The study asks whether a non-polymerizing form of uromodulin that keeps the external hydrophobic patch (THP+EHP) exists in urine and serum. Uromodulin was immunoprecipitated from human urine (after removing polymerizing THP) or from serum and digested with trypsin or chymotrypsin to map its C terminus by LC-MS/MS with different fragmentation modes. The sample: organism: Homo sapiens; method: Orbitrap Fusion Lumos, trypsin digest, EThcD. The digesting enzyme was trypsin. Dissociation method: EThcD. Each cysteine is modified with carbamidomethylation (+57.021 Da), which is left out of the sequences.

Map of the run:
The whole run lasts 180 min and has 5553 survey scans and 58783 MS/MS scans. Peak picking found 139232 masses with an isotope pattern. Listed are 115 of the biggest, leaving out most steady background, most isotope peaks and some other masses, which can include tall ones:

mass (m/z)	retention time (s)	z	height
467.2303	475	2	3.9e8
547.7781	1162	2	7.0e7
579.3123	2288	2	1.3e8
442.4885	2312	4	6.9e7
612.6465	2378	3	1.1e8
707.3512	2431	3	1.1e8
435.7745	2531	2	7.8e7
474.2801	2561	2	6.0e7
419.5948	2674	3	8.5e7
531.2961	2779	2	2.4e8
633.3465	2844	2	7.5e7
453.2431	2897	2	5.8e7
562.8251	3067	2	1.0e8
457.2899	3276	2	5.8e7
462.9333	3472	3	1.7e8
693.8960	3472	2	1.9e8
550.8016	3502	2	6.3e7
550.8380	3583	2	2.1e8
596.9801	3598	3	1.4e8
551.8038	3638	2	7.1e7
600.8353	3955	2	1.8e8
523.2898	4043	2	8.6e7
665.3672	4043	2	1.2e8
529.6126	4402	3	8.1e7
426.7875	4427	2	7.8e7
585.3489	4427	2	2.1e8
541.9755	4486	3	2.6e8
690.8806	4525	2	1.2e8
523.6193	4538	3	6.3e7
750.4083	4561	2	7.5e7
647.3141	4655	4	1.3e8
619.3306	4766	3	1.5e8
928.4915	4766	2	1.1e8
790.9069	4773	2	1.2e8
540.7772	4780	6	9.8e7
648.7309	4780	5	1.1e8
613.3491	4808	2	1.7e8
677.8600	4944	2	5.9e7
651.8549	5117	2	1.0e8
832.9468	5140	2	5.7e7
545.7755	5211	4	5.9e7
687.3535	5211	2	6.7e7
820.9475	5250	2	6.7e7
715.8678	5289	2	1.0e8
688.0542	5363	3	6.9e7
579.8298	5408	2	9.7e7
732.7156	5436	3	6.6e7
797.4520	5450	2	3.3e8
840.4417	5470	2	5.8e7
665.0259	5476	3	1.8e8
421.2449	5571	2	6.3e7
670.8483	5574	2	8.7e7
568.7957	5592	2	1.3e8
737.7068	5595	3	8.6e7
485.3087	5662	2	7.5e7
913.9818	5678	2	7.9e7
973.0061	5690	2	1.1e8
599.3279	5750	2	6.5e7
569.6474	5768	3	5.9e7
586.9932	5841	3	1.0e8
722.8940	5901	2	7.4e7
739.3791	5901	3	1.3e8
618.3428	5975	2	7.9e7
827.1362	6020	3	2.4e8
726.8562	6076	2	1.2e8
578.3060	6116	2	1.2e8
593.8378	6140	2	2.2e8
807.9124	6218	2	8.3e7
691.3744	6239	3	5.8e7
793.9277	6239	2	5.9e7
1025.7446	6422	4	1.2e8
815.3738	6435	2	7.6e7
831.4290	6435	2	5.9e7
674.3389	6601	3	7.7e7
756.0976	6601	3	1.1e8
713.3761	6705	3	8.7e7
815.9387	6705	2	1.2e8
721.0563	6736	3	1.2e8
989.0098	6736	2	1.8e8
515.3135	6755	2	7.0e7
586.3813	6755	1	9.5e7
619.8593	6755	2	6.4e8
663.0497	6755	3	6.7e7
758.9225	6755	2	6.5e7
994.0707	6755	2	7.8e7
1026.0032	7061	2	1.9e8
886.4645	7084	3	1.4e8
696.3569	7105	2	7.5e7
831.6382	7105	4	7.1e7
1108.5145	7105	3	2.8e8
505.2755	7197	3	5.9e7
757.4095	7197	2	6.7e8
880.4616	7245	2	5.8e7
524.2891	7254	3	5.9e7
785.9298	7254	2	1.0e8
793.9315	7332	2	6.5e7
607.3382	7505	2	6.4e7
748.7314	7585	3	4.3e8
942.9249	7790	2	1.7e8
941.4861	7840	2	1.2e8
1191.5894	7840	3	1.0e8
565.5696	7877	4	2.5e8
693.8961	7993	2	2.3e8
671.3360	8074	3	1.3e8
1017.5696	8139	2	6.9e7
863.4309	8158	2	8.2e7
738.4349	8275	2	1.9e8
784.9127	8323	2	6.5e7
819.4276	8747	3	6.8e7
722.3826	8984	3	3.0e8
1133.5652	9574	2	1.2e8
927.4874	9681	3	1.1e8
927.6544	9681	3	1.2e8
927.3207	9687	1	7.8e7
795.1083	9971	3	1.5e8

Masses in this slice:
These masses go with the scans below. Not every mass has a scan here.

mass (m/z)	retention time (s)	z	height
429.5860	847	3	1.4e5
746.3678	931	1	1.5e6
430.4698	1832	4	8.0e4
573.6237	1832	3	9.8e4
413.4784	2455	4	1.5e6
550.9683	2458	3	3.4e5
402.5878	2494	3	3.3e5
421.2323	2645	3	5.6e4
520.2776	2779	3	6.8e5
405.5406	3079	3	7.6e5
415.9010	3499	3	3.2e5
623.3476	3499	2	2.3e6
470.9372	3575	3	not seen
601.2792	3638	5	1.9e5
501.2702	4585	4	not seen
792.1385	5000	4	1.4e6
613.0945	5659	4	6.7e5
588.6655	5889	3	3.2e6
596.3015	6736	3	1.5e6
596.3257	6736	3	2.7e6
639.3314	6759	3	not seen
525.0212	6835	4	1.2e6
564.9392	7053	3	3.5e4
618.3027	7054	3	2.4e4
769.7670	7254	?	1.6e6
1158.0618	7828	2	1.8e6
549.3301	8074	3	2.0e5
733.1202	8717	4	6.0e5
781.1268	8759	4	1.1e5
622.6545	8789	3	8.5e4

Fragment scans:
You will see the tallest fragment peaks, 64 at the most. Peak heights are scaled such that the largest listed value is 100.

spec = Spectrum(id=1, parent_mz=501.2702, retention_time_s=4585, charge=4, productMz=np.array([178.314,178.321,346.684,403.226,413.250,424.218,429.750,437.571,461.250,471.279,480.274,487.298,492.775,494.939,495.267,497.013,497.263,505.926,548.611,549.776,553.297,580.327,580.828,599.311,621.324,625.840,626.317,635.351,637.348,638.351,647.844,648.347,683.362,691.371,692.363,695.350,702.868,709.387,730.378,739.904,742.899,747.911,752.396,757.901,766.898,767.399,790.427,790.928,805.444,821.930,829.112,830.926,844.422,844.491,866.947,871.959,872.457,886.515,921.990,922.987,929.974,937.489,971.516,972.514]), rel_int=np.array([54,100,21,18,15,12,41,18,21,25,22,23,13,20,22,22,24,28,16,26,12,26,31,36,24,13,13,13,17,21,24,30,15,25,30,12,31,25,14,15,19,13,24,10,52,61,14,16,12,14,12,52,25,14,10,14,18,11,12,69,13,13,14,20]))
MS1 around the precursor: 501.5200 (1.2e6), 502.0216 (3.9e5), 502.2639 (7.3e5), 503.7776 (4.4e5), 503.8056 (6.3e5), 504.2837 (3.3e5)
Leading candidate: KDYTIALVTHNMQQAIR
Certainty: near certain
Identified fragments:
mz,ion
346.684,b6++
403.226,b7++
424.218,c3
437.571,y11+++
461.250,y12+++
471.279,z4
487.298,y4
497.013,precursor-NH3++++
497.263,precursor-NH3++++ isotope
505.926,b13+++
548.611,b14+++
549.776,y9++
580.327,c10++
580.828,c10++ isotope
599.311,y10++
621.324,b5
637.348,c11++
638.351,c5
647.844,z11++
648.347,z11++ isotope
683.362,z12++
691.371,y12++
692.363,b6
702.868,c12++
709.387,c6
730.378,z6
739.904,z13++
747.911,y13++
766.898,c13++
767.399,c13++ isotope
790.427,z14++
790.928,z14++ isotope
805.444,b7
830.926,c14++
844.422,z7
871.959,z15++
872.457,z15++ isotope
922.987,c16++
937.489,y16++

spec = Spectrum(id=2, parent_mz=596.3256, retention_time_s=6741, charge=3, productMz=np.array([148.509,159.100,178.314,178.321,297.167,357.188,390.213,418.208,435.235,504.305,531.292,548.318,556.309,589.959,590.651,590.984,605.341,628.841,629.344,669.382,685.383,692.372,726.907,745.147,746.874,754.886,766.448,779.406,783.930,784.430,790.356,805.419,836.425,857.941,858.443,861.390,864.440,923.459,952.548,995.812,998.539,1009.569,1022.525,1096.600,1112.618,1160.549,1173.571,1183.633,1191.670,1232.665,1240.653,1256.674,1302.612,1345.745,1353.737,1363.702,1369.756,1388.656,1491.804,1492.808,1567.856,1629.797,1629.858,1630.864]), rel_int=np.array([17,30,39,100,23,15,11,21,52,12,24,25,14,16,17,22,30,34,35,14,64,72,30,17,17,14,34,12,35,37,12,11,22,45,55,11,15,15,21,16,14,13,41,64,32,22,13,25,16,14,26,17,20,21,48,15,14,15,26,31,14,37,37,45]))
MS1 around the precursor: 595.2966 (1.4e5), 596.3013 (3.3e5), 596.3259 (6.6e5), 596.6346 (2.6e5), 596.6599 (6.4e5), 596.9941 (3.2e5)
Leading candidate: FGNVLGSSGSVIPLFHR
Certainty: near certain
Identified fragments:
mz,ion
159.100,z1
297.167,z2+H
390.213,a4
418.208,b4
435.235,c4
531.292,b5
548.318,c5
556.309,z4
590.651,precursor-NH3+++
590.984,precursor-NH3+++ isotope
605.341,c6
628.841,y12++
629.344,y12++ isotope
669.382,y5
685.383,y13++
692.372,c7
726.907,z14++
766.448,z6
779.406,c8
783.930,z15++
784.430,z15++ isotope
836.425,c9
923.459,c10
952.548,z8
1009.569,z9
1022.525,c11
1096.600,z10
1112.618,y10
1183.633,z11
1232.665,c13
1240.653,z12
1256.674,y12
1345.745,c14
1353.737,z13
1369.756,y13
1491.804,c15-H
1492.808,c15
1567.856,z15+H

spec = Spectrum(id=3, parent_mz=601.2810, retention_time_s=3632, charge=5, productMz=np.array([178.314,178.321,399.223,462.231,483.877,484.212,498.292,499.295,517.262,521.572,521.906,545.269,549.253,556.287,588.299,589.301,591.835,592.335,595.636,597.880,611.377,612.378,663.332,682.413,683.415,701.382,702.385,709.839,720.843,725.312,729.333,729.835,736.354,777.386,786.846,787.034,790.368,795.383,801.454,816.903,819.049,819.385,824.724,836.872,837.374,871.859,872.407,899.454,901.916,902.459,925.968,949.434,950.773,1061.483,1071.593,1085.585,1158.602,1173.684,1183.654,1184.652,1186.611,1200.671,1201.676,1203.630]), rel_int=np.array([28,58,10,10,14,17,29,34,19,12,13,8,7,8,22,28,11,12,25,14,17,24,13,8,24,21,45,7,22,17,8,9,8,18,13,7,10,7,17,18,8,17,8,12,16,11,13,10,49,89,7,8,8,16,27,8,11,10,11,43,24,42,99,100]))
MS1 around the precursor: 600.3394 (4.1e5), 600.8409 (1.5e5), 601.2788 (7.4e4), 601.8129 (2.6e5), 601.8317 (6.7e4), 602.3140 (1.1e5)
Leading candidate: unassigned
Part of the spectrum fits: VDALVIAPADSK (2+), giving b4 399.223, b5 498.292, y5 517.262, y6 588.299, b6 611.377, b7 682.413, y7 701.382

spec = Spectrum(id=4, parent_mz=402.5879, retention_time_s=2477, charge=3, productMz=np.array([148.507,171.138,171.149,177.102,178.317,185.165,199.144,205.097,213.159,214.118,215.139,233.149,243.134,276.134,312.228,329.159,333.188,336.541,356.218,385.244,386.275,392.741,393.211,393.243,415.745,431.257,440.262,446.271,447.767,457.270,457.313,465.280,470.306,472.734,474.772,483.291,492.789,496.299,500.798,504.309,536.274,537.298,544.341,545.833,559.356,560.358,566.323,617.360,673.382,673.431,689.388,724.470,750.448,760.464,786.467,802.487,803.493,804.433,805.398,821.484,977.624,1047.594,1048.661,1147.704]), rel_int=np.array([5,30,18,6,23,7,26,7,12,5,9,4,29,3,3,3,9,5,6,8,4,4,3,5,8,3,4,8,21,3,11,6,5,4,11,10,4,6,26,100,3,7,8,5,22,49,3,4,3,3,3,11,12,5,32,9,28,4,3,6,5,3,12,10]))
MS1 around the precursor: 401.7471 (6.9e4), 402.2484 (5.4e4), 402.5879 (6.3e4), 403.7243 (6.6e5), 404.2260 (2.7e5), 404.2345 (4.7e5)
Leading candidate: VVLGAIPGRPAR
Certainty: near certain
Identified fragments:
mz,ion
171.149,a2
199.144,b2
312.228,b3
336.541,y10+++
386.275,c4
447.767,y9++
457.313,c5
483.291,z4
496.299,z10++
504.309,y10++
545.833,z11++
724.470,c8
750.448,z7
821.484,z8
977.624,c10
1048.661,c11

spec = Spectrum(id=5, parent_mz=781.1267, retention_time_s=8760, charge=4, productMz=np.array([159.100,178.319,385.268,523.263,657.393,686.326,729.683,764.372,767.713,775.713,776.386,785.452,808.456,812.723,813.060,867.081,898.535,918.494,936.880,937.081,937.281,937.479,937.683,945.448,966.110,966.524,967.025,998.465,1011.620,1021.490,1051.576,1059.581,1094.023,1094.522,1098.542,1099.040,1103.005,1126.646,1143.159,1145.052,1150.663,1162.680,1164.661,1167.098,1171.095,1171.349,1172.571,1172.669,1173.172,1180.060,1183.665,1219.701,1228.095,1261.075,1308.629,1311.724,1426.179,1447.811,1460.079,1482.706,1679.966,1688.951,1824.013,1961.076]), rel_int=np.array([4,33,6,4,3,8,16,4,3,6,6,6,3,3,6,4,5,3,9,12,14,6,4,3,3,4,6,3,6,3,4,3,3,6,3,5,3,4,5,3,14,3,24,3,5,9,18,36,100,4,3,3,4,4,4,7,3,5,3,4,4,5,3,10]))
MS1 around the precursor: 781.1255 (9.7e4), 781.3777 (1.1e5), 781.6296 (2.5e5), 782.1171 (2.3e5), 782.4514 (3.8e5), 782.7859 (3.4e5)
Leading candidate: LLLMDNVEDWSHRPEPDQLFYFSGGR
Certainty: toss-up
Identified fragments:
mz,ion
159.100,z1
523.263,y5
686.326,y6
812.723,b20+++
813.060,b20+++ isotope
867.081,b21+++
1145.052,b19++
1308.629,c21++
1482.706,c25++

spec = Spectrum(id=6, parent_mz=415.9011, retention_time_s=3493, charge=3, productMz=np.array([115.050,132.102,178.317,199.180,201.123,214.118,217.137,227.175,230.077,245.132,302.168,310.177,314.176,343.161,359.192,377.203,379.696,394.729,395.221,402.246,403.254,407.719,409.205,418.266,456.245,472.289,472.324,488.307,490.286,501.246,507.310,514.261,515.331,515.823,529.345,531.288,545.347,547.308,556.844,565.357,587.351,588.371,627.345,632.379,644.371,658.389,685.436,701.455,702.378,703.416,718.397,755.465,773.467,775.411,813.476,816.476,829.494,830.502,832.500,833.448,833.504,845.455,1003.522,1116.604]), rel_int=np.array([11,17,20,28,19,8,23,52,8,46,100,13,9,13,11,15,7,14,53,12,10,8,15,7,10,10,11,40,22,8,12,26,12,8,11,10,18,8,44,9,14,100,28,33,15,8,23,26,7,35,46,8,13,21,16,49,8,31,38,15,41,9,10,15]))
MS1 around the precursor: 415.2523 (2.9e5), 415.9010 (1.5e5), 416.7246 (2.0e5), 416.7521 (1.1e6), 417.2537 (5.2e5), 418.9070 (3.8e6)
Leading candidate: RVEELMVELK
Certainty: near certain
Identified fragments:
mz,ion
302.168,z5++
310.177,y5++
314.176,b5++
379.696,b6++
402.246,c3
472.289,z4
488.307,y4
514.261,b4
531.288,c4
627.345,b5
644.371,c5
775.411,c6
845.455,z7
1003.522,c8
1116.604,c9

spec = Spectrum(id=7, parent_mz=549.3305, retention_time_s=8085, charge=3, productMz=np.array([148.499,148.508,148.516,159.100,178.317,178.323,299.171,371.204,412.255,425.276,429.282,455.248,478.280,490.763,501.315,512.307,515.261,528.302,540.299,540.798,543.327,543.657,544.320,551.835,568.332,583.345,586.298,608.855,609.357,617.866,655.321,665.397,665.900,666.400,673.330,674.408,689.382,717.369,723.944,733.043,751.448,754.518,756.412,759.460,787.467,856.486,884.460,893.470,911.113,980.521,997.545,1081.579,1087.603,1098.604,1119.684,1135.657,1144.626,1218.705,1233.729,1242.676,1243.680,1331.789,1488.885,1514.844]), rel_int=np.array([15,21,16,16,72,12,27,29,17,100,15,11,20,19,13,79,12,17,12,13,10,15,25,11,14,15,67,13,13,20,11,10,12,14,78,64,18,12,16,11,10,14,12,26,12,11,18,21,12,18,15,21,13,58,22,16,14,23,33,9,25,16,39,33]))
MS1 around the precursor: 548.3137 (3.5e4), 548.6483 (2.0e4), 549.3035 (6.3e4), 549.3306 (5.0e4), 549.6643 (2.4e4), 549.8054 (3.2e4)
Leading candidate: GAAVLVILHDLNLAAR
Certainty: near certain
Identified fragments:
mz,ion
159.100,z1
299.171,b4
412.255,b5
429.282,c5
455.248,y8++
528.302,z5
543.327,precursor-H2O+++
543.657,precursor-NH3+++
544.320,y5
551.835,b11++
568.332,y10++
608.855,b12++
609.357,y11-NH3++
617.866,y11++
665.397,b13++
665.900,y12-NH3++
666.400,z12++
674.408,y12++
723.944,y13++
751.448,z14++
754.518,c8
756.412,z7
759.460,y14++
893.470,z8
1119.684,c11
1135.657,y10
1218.705,z11
1233.729,c12
1331.789,z12
1488.885,c15

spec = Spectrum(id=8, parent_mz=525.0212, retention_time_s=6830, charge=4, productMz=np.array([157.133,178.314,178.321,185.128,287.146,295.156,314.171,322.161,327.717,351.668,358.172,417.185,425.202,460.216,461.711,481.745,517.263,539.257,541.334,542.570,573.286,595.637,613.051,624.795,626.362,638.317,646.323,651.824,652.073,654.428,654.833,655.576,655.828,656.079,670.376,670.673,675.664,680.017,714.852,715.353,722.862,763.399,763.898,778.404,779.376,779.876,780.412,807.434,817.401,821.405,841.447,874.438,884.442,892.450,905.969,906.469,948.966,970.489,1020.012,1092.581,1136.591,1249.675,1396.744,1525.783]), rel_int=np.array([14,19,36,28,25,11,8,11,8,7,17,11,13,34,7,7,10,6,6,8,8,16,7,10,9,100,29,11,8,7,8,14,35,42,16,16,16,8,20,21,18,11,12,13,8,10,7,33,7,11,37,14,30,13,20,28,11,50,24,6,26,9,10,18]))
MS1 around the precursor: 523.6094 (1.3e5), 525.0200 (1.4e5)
Leading candidate: ALELPEHLTDLFEREER
Certainty: near certain
Identified fragments:
mz,ion
157.133,a2
185.128,b2
287.146,z4++
295.156,y4++
314.171,b3
351.668,z5++
417.185,z3
425.202,z6++
481.745,z7++
539.257,z8++
541.334,c5
573.286,z4
638.317,y15+++
646.323,z10++
670.376,c6
670.673,z16+++
714.852,z11++
715.353,z11++ isotope
722.862,y11++
763.399,c13++
763.898,c13++ isotope
779.376,z12++
779.876,z12++ isotope
807.434,c7
841.447,c14++
884.442,z14++
892.450,y14++
905.969,c15++
906.469,c15++ isotope
948.966,z15++
970.489,c16++
1136.591,c10
1249.675,c11
1396.744,c12
1525.783,c13

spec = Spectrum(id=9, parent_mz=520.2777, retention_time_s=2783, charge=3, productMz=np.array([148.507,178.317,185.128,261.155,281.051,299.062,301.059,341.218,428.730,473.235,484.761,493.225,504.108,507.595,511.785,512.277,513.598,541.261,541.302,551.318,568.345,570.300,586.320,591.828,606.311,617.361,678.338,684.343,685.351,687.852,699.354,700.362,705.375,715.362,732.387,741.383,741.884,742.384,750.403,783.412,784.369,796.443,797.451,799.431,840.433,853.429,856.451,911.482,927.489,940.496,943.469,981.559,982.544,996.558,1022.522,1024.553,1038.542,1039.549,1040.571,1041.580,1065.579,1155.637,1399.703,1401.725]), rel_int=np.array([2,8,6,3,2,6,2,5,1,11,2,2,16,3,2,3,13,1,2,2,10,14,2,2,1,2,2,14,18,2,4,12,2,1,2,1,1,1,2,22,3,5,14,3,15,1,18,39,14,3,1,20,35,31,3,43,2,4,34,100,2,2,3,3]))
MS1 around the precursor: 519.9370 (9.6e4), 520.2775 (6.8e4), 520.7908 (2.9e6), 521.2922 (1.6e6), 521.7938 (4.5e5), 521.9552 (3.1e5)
Leading candidate: IAVSQTDDGLRVER
Certainty: very likely
Identified fragments:
mz,ion
185.128,b2
617.361,c6
684.343,b13-NH3++
687.852,y12++
715.362,b7
732.387,c7
943.469,z8
1401.725,c13
Probably mixed in: IAGVNIPDNK (2+), giving y2 261.155, b4 341.218, y4 473.235, b6 568.345, y5 586.320, y6 700.362, y7 799.431, y8 856.451, y9 927.489

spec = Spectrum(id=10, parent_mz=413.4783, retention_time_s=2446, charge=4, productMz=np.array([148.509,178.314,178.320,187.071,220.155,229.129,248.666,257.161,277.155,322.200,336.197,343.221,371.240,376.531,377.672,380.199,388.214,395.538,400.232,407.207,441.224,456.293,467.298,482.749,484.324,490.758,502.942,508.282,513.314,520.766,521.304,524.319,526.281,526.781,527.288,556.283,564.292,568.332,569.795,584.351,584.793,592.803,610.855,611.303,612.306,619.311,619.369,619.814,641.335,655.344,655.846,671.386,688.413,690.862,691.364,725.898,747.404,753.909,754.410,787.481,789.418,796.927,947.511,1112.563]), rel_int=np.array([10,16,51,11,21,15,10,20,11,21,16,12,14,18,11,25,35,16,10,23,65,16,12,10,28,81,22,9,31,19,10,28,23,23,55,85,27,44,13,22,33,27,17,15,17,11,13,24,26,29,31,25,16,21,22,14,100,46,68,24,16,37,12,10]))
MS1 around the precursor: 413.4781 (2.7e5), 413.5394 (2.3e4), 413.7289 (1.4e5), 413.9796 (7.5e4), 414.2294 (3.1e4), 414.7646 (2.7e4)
Leading candidate: AGKPIGFVCHAPGALR
Certainty: near certain
Identified fragments:
mz,ion
257.161,b3
336.197,b7++
343.221,z3
371.240,c4
376.531,y10+++
380.199,b11+++
395.538,y11+++
441.224,y8++
467.298,b5
482.749,z9++
484.324,c5
490.758,y9++
502.942,z14+++
508.282,y14+++
513.314,y5
524.319,b6
527.288,y15+++
556.283,z10++
564.292,y10++
568.332,z6
569.795,b11++
584.351,y6
584.793,z11++
592.803,y11++
641.335,z12++
655.344,c13++
655.846,c13++ isotope
671.386,b7
688.413,c7
690.862,c14++
691.364,c14++ isotope
747.404,c15++
753.909,z14++
754.410,z14++ isotope
787.481,c8
947.511,c9
1112.563,z10+H

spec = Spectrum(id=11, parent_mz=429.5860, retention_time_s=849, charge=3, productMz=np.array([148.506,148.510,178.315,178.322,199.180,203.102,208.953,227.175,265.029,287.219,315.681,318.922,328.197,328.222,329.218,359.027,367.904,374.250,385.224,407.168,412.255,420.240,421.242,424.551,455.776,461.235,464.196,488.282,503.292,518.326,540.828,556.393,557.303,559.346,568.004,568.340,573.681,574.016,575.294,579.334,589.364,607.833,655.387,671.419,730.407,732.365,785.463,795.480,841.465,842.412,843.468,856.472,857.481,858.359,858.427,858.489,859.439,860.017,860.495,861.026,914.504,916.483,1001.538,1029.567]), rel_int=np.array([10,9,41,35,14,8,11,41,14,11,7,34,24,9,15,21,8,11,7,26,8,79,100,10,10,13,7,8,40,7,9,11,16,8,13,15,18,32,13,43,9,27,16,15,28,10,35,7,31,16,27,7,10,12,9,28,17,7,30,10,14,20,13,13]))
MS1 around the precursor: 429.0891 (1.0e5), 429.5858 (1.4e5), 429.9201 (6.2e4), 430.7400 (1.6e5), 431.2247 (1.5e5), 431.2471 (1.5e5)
Leading candidate: RLSENDALLKK
Certainty: near certain
Identified fragments:
mz,ion
287.219,c2
374.250,c3
503.292,c4
556.393,z5
579.334,c10++
671.419,z6
732.365,c6
785.463,z7
914.504,z8
916.483,c8
1001.538,z9
1029.567,c9

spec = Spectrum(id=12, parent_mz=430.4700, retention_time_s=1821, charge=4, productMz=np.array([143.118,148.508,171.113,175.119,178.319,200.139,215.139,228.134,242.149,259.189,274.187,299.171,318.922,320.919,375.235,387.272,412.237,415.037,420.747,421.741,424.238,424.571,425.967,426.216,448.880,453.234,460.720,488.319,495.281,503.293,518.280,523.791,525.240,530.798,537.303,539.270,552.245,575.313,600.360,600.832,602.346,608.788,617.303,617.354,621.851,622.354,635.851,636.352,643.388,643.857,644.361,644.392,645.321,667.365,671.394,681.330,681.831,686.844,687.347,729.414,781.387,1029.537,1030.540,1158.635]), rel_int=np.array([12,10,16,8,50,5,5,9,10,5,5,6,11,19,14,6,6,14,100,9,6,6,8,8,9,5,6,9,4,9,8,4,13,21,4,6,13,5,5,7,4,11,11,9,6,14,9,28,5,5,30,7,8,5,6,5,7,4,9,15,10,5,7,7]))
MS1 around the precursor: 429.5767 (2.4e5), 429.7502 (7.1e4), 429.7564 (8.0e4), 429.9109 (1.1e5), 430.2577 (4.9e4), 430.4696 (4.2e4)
Leading candidate: SKDDAEEKEAIQSLR
Certainty: near certain
Identified fragments:
mz,ion
175.119,y1
375.235,y3
425.967,precursor-H2O++++
426.216,precursor-NH3++++
448.880,b12+++
460.720,c8++
503.293,y4
525.240,c9++
537.303,y9++
539.270,z14+++
552.245,b10++
600.360,z5
608.788,b11++
617.303,c11++
671.394,z6
681.330,c12++
681.831,c12++ isotope
686.844,z12++
781.387,c14++

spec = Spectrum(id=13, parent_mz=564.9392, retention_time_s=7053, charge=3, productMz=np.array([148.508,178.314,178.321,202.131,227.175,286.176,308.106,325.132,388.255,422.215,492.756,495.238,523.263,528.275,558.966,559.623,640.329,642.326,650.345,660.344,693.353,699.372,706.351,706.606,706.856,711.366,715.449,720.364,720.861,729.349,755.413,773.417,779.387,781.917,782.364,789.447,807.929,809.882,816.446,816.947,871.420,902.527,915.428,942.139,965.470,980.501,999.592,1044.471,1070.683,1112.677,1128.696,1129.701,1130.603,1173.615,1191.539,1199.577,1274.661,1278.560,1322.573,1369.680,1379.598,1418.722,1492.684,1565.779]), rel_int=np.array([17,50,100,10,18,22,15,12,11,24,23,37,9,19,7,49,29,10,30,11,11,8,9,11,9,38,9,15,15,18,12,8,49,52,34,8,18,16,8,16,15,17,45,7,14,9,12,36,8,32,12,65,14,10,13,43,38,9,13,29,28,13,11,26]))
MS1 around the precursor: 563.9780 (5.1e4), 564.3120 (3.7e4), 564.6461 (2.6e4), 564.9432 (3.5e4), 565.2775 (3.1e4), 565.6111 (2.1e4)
Leading candidate: FCLGHPWEFMGIAK
Certainty: near certain
Identified fragments:
mz,ion
202.131,z2
308.106,b2
325.132,c2
388.255,y4
495.238,c4
650.345,z6
693.353,y12++
729.349,c6
779.387,z7
782.364,c13++
915.428,c7
965.470,z8
1044.471,c8
1191.539,c9
1199.577,z10
1322.573,c10
1369.680,z12
1379.598,c11
1492.684,c12

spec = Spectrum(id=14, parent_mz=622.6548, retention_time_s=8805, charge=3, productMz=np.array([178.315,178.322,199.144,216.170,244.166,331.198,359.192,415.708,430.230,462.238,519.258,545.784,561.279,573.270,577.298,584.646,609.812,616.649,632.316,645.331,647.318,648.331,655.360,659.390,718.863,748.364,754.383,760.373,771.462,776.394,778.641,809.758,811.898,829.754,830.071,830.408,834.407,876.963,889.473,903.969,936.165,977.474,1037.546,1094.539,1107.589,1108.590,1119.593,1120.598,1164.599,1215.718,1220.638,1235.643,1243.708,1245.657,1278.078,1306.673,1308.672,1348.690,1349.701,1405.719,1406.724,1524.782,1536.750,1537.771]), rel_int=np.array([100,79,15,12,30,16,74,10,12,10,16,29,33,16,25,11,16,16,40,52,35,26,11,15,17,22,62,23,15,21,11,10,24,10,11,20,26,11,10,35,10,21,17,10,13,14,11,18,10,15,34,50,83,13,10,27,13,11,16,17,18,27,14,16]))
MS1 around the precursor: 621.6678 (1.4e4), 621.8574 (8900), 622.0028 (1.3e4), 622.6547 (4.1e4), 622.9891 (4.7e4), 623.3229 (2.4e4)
Leading candidate: VVDMGAGTVFLQAFADPK
Certainty: near certain
Identified fragments:
mz,ion
199.144,b2
216.170,c2
244.166,y2
331.198,c3
359.192,y3
430.230,y4
462.238,c4
519.258,c5
561.279,z5
573.270,b6
577.298,y5
616.649,precursor-H2O+++
632.316,z6
647.318,c7
648.331,y6
748.364,c8
760.373,z7
776.394,y7
830.408,b9
834.407,y16++
889.473,y8
977.474,b10
1107.589,c11
1108.590,c11 isotope
1119.593,z10
1120.598,z10+H
1220.638,z11
1235.643,c12
1306.673,c13
1348.690,z13
1349.701,z13+H
1405.719,z14
1406.724,z14+H
1524.782,c15
1536.750,z15
1537.771,z15+H

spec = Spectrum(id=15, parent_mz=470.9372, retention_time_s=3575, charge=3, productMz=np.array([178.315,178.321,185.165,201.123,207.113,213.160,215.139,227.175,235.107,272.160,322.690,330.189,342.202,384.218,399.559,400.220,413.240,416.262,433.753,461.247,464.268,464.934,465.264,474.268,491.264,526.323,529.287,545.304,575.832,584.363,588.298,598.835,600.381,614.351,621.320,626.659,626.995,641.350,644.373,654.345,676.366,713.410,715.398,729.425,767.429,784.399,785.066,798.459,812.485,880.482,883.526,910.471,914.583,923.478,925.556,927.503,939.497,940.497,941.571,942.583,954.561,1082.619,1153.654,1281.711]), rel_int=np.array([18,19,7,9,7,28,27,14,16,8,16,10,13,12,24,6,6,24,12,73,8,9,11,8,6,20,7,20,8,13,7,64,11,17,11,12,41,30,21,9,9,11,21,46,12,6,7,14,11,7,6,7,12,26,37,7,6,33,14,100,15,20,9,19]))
Leading candidate: LTPVGEGIVAQAQK
Certainty: near certain
Identified fragments:
mz,ion
215.139,b2
322.690,y6++
330.189,z3
399.559,y12+++
464.934,precursor-H2O+++
465.264,precursor-NH3+++
474.268,y4
529.287,z5
545.304,y5
598.835,y12++
614.351,c6
641.350,z13++
644.373,y6
654.345,b7
767.429,b8
798.459,z8
883.526,c9
927.503,z9
954.561,c10
1082.619,c11
1153.654,c12
1281.711,c13

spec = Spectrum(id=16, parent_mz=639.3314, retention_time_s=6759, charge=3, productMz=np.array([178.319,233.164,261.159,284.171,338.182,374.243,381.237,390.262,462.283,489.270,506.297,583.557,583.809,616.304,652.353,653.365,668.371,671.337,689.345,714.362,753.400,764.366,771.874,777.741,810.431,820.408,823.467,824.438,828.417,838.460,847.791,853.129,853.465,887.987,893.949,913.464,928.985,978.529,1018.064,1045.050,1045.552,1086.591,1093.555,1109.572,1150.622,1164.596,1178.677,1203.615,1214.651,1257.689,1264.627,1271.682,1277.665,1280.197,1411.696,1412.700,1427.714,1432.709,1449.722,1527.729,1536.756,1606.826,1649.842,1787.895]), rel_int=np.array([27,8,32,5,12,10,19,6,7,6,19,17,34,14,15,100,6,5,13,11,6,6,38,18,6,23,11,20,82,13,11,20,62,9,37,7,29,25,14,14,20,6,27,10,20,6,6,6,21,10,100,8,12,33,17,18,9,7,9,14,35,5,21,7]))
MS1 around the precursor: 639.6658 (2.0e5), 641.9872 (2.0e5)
Leading candidate: LFLDFEPVDATSPSLHK
Certainty: near certain
Identified fragments:
mz,ion
233.164,a2
261.159,b2
284.171,y2
338.182,internal SLH
374.243,b3
381.237,z3
390.262,c3-H
489.270,b4
506.297,c4
652.353,z6
653.365,c5
668.371,y6
714.362,y13++
753.400,z7
771.874,y14++
820.408,z15++
824.438,z8
828.417,y15++
893.949,c16++
978.529,c8
1093.555,c9
1164.596,c10
1264.627,z12
1411.696,z13
1412.700,z13+H
1427.714,y13
1432.709,b13
1449.722,c13
1527.729,z14+H
1536.756,c14
1649.842,c15

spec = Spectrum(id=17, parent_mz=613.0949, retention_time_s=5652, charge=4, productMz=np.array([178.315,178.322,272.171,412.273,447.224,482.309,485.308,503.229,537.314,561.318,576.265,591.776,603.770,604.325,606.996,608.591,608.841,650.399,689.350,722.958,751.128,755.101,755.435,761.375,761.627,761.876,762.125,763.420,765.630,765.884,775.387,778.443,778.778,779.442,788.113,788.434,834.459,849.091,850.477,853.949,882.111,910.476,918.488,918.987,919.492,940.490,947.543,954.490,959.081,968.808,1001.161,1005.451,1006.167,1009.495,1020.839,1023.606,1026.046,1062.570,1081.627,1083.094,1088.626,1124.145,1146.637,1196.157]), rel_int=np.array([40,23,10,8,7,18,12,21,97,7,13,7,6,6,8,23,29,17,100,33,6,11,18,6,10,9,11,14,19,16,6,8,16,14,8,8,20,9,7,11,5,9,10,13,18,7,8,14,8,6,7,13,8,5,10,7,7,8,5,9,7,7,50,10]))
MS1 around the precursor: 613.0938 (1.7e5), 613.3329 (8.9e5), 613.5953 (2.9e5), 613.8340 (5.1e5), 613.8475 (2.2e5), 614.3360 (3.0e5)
Leading candidate: EGSNEIFVEPAVIPQAVRPLKR
Certainty: very likely
Identified fragments:
mz,ion
412.273,z7++
482.309,y13+++
608.591,precursor-H2O++++
608.841,precursor-NH3++++
722.958,y13++
755.101,y20+++
755.435,y20+++ isotope
959.081,z17++
1005.451,b9
1023.606,z18++
1026.046,c19++
1088.626,y19++
1124.145,z20++
1146.637,c21++
Probably mixed in: FDLAEIPPAPR (2+), giving y2 272.171, b4 447.224, y5 537.314, b5 576.265, y6 650.399, b6 689.350, y7 779.442, y8 850.477, b9 954.490

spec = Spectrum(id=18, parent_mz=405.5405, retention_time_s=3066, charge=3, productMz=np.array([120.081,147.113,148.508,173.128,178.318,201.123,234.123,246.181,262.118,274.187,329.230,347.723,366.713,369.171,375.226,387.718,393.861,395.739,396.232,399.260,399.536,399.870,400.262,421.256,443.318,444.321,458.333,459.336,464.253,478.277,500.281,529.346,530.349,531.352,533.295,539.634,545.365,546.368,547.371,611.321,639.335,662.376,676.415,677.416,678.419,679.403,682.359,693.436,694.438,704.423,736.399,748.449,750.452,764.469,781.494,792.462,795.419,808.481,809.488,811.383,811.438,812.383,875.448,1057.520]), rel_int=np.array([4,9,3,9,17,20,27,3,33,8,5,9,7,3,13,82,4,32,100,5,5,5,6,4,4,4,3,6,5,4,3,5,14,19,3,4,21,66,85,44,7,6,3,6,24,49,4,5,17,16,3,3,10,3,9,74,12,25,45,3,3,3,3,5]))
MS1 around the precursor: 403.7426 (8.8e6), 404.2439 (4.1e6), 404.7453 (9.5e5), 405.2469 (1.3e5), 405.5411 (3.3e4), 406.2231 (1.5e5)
Leading candidate: WHALNDGFVR
Certainty: very likely
Identified fragments:
mz,ion
120.081,Imm-F
274.187,y2
369.171,b6++
399.536,precursor-H2O+++
399.870,precursor-H2O+++ isotope
421.256,y3
478.277,y4
639.335,c5
811.383,c7
812.383,c7 isotope
875.448,z8
1057.520,c9

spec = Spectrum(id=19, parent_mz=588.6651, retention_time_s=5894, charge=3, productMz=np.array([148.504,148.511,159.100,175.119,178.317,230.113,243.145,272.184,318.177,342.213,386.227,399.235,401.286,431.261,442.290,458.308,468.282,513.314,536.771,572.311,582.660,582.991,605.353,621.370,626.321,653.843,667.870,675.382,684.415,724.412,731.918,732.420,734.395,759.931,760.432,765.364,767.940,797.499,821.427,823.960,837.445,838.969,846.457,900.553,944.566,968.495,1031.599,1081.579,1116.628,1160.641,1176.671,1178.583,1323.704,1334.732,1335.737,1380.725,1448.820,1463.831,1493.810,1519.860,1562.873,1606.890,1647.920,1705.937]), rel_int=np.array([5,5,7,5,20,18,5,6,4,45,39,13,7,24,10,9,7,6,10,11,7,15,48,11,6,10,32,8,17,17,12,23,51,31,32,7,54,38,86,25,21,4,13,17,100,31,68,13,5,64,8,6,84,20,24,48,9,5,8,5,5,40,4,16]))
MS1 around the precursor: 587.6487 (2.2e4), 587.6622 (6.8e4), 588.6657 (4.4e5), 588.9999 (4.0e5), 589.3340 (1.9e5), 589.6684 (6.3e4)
Leading candidate: TQALRPIFSEYGLIR
Certainty: near certain
Identified fragments:
mz,ion
159.100,z1
175.119,y1
230.113,b2
272.184,z2
318.177,c3
401.286,y3
431.261,c4
442.290,z4
458.308,y4
572.311,b10++
582.660,precursor-H2O+++
582.991,precursor-NH3+++
605.353,z5
621.370,y5
653.843,b11++
667.870,z11++
684.415,c6
724.412,z12++
732.420,y12++
734.395,z6
759.931,z13++
760.432,z13++ isotope
767.940,y13++
797.499,c7
821.427,z7
823.960,z14++
837.445,y7
944.566,c8
968.495,z8
1031.599,c9
1081.579,z9
1160.641,c10
1323.704,c11
1334.732,z11
1335.737,z11+H
1380.725,c12
1448.820,z12+H
1463.831,y12
1493.810,c13
1519.860,z13+H
1606.890,c14
1647.920,z14+H

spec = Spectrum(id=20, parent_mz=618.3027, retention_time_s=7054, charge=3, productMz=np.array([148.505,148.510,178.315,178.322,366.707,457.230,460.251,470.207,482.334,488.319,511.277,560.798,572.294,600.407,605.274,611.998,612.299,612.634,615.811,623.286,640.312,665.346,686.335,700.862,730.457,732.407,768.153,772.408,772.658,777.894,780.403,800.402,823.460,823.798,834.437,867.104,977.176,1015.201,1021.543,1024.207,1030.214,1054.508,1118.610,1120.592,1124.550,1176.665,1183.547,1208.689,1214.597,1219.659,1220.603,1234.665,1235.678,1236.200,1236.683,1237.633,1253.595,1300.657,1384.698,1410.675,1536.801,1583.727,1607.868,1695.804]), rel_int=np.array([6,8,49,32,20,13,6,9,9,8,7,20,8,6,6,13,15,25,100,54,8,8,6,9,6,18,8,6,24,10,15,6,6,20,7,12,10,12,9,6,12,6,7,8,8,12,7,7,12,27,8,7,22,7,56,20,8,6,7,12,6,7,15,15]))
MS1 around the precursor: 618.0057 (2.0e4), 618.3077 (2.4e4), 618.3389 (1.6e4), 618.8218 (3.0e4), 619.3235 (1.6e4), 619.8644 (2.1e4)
Leading candidate: GMTYAVSPVMENLDGLR
Certainty: near certain
Identified fragments:
mz,ion
460.251,y4
470.207,c4
572.294,y10++
605.274,b6-H2O
612.299,precursor-H2O+++
612.634,precursor-H2O+++ isotope
615.811,y11++
623.286,b6
640.312,c6
665.346,y12++
700.862,y13++
800.402,z7
1054.508,c10
1183.547,c11
1214.597,z11
1384.698,z13
1410.675,c13
1695.804,c16

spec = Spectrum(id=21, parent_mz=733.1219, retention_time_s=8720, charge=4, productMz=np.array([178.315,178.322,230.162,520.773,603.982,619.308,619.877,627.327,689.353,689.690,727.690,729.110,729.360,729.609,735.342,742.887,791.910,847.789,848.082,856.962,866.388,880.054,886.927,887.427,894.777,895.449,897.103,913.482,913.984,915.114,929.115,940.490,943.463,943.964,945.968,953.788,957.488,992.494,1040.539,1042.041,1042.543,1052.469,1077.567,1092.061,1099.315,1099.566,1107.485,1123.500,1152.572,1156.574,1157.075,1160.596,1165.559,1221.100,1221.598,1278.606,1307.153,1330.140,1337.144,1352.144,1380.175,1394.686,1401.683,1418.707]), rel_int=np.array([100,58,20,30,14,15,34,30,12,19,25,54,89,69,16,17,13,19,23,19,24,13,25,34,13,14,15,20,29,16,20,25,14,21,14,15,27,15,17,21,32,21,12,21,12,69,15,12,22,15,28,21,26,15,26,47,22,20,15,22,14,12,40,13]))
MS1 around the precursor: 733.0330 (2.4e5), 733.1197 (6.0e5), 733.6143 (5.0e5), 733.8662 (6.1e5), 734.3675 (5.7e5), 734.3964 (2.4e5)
Leading candidate: IGMAVLDVMEEEKLWENAQVVGGHFK
Certainty: toss-up
Identified fragments:
mz,ion
520.773,z10++
627.327,y6-NH3
742.887,y13++
915.114,z24+++
945.968,c16++
992.494,z17++
1040.539,z10
1221.100,y21-NH3++
1221.598,b22++
1380.175,y24++

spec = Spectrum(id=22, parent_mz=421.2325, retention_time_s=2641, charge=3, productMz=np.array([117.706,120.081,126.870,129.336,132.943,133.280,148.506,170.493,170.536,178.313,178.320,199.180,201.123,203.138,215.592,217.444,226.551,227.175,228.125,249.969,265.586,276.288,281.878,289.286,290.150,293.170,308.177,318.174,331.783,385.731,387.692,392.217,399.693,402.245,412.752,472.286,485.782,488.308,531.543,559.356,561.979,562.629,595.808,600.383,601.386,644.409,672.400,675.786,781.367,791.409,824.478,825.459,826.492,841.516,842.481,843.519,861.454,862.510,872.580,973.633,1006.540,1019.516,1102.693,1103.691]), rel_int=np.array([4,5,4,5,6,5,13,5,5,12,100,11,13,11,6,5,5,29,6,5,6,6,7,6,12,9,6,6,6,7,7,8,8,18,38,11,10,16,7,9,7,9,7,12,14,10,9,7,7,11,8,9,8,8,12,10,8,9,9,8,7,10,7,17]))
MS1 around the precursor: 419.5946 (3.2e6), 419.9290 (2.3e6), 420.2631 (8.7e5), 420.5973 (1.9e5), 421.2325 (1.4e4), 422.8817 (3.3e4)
Against scan 6, this peptide measures about 15.99 Da heavier. Recurring here: scan 6's c3, y4 and z4. Moved by the same mass, divided by the ion's charge: that scan's b6++ to 387.692, c6 to 791.409, c8 to 1019.516, y5++ to 318.174, z7 to 861.454.
Leading candidate: RVEELM[+15.9949]VELK
Certainty: likely
Identified fragments:
mz,ion
120.081,b2-NH3++
318.174,y5++
387.692,b6++
402.245,c3
472.286,z4
488.308,y4
791.409,c6
861.454,z7
1019.516,c8

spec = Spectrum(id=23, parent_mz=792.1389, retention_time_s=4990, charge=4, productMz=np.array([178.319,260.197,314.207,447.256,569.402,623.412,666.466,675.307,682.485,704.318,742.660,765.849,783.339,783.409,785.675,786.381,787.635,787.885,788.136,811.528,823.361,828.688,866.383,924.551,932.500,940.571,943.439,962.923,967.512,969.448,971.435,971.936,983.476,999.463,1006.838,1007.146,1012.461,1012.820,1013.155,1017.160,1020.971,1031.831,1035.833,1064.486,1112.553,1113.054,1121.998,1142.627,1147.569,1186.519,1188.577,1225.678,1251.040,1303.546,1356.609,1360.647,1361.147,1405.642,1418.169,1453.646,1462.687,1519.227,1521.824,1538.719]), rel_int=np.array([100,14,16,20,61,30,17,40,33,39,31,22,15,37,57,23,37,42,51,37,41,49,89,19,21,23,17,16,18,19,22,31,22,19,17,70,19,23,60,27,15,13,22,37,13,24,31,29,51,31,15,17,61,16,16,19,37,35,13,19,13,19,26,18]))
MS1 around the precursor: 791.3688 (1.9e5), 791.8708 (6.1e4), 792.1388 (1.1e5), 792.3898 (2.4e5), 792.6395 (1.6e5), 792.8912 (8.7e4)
Leading candidate: TTLNQAHCEACRADAPQVSDEELPVLLK
Certainty: toss-up
Alternatives: TTLNQAHCEACRADAPQVSDEELPVLIK (toss-up)
Identified fragments for the first candidate:
mz,ion
260.197,y2
447.256,c4
569.402,y5
666.466,z6
675.307,b18+++
682.485,y6
704.318,b19+++
742.660,b20+++
765.849,c13++
783.409,c7
785.675,b21+++
787.635,precursor-H2O++++
787.885,precursor-NH3++++
788.136,precursor-NH3++++ isotope
811.528,y7
823.361,c14++
828.688,b22+++
866.383,b23+++
924.551,z8
932.500,z17++
940.571,y8
943.439,c8
962.923,b17++
969.448,b26+++
971.435,c17++
971.936,c17++ isotope
1007.146,b27+++
1012.461,b18++
1012.820,c27+++
1013.155,c27+++ isotope
1020.971,c18++
1064.486,c19++
1112.553,z20++
1113.054,z20++ isotope
1121.998,c20++
1142.627,y10
1186.519,c21++
1225.678,z11
1251.040,c22++
1303.546,c11
1360.647,z24++
1361.147,z24++ isotope
1405.642,c25++
1521.824,z14

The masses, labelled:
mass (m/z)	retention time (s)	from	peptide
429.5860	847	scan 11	RLSENDALLKK
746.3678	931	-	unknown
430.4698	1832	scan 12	SKDDAEEKEAIQSLR
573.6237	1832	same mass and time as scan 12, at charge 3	SKDDAEEKEAIQSLR
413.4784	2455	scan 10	AGKPIGFVCHAPGALR
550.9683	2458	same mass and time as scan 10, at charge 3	AGKPIGFVCHAPGALR
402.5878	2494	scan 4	VVLGAIPGRPAR
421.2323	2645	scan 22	RVEELM[+15.9949]VELK (uncertain)
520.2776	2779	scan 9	IAVSQTDDGLRVER
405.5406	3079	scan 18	WHALNDGFVR
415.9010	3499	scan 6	RVEELMVELK
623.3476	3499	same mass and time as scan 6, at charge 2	RVEELMVELK
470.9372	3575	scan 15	LTPVGEGIVAQAQK
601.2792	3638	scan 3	unknown
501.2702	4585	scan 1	KDYTIALVTHNMQQAIR
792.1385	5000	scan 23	TTLNQAHCEACRADAPQVSDEELPVLLK (I or L uncertain)
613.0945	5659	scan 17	EGSNEIFVEPAVIPQAVRPLKR
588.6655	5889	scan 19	TQALRPIFSEYGLIR
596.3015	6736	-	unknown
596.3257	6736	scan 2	FGNVLGSSGSVIPLFHR
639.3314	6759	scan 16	LFLDFEPVDATSPSLHK
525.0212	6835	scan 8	ALELPEHLTDLFEREER
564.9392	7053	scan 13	FCLGHPWEFMGIAK
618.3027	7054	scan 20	GMTYAVSPVMENLDGLR
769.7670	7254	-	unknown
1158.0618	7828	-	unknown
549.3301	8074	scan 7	GAAVLVILHDLNLAAR
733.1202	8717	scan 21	IGMAVLDVMEEEKLWENAQVVGGHFK (uncertain)
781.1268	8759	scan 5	LLLMDNVEDWSHRPEPDQLFYFSGGR (uncertain)
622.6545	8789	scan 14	VVDMGAGTVFLQAFADPK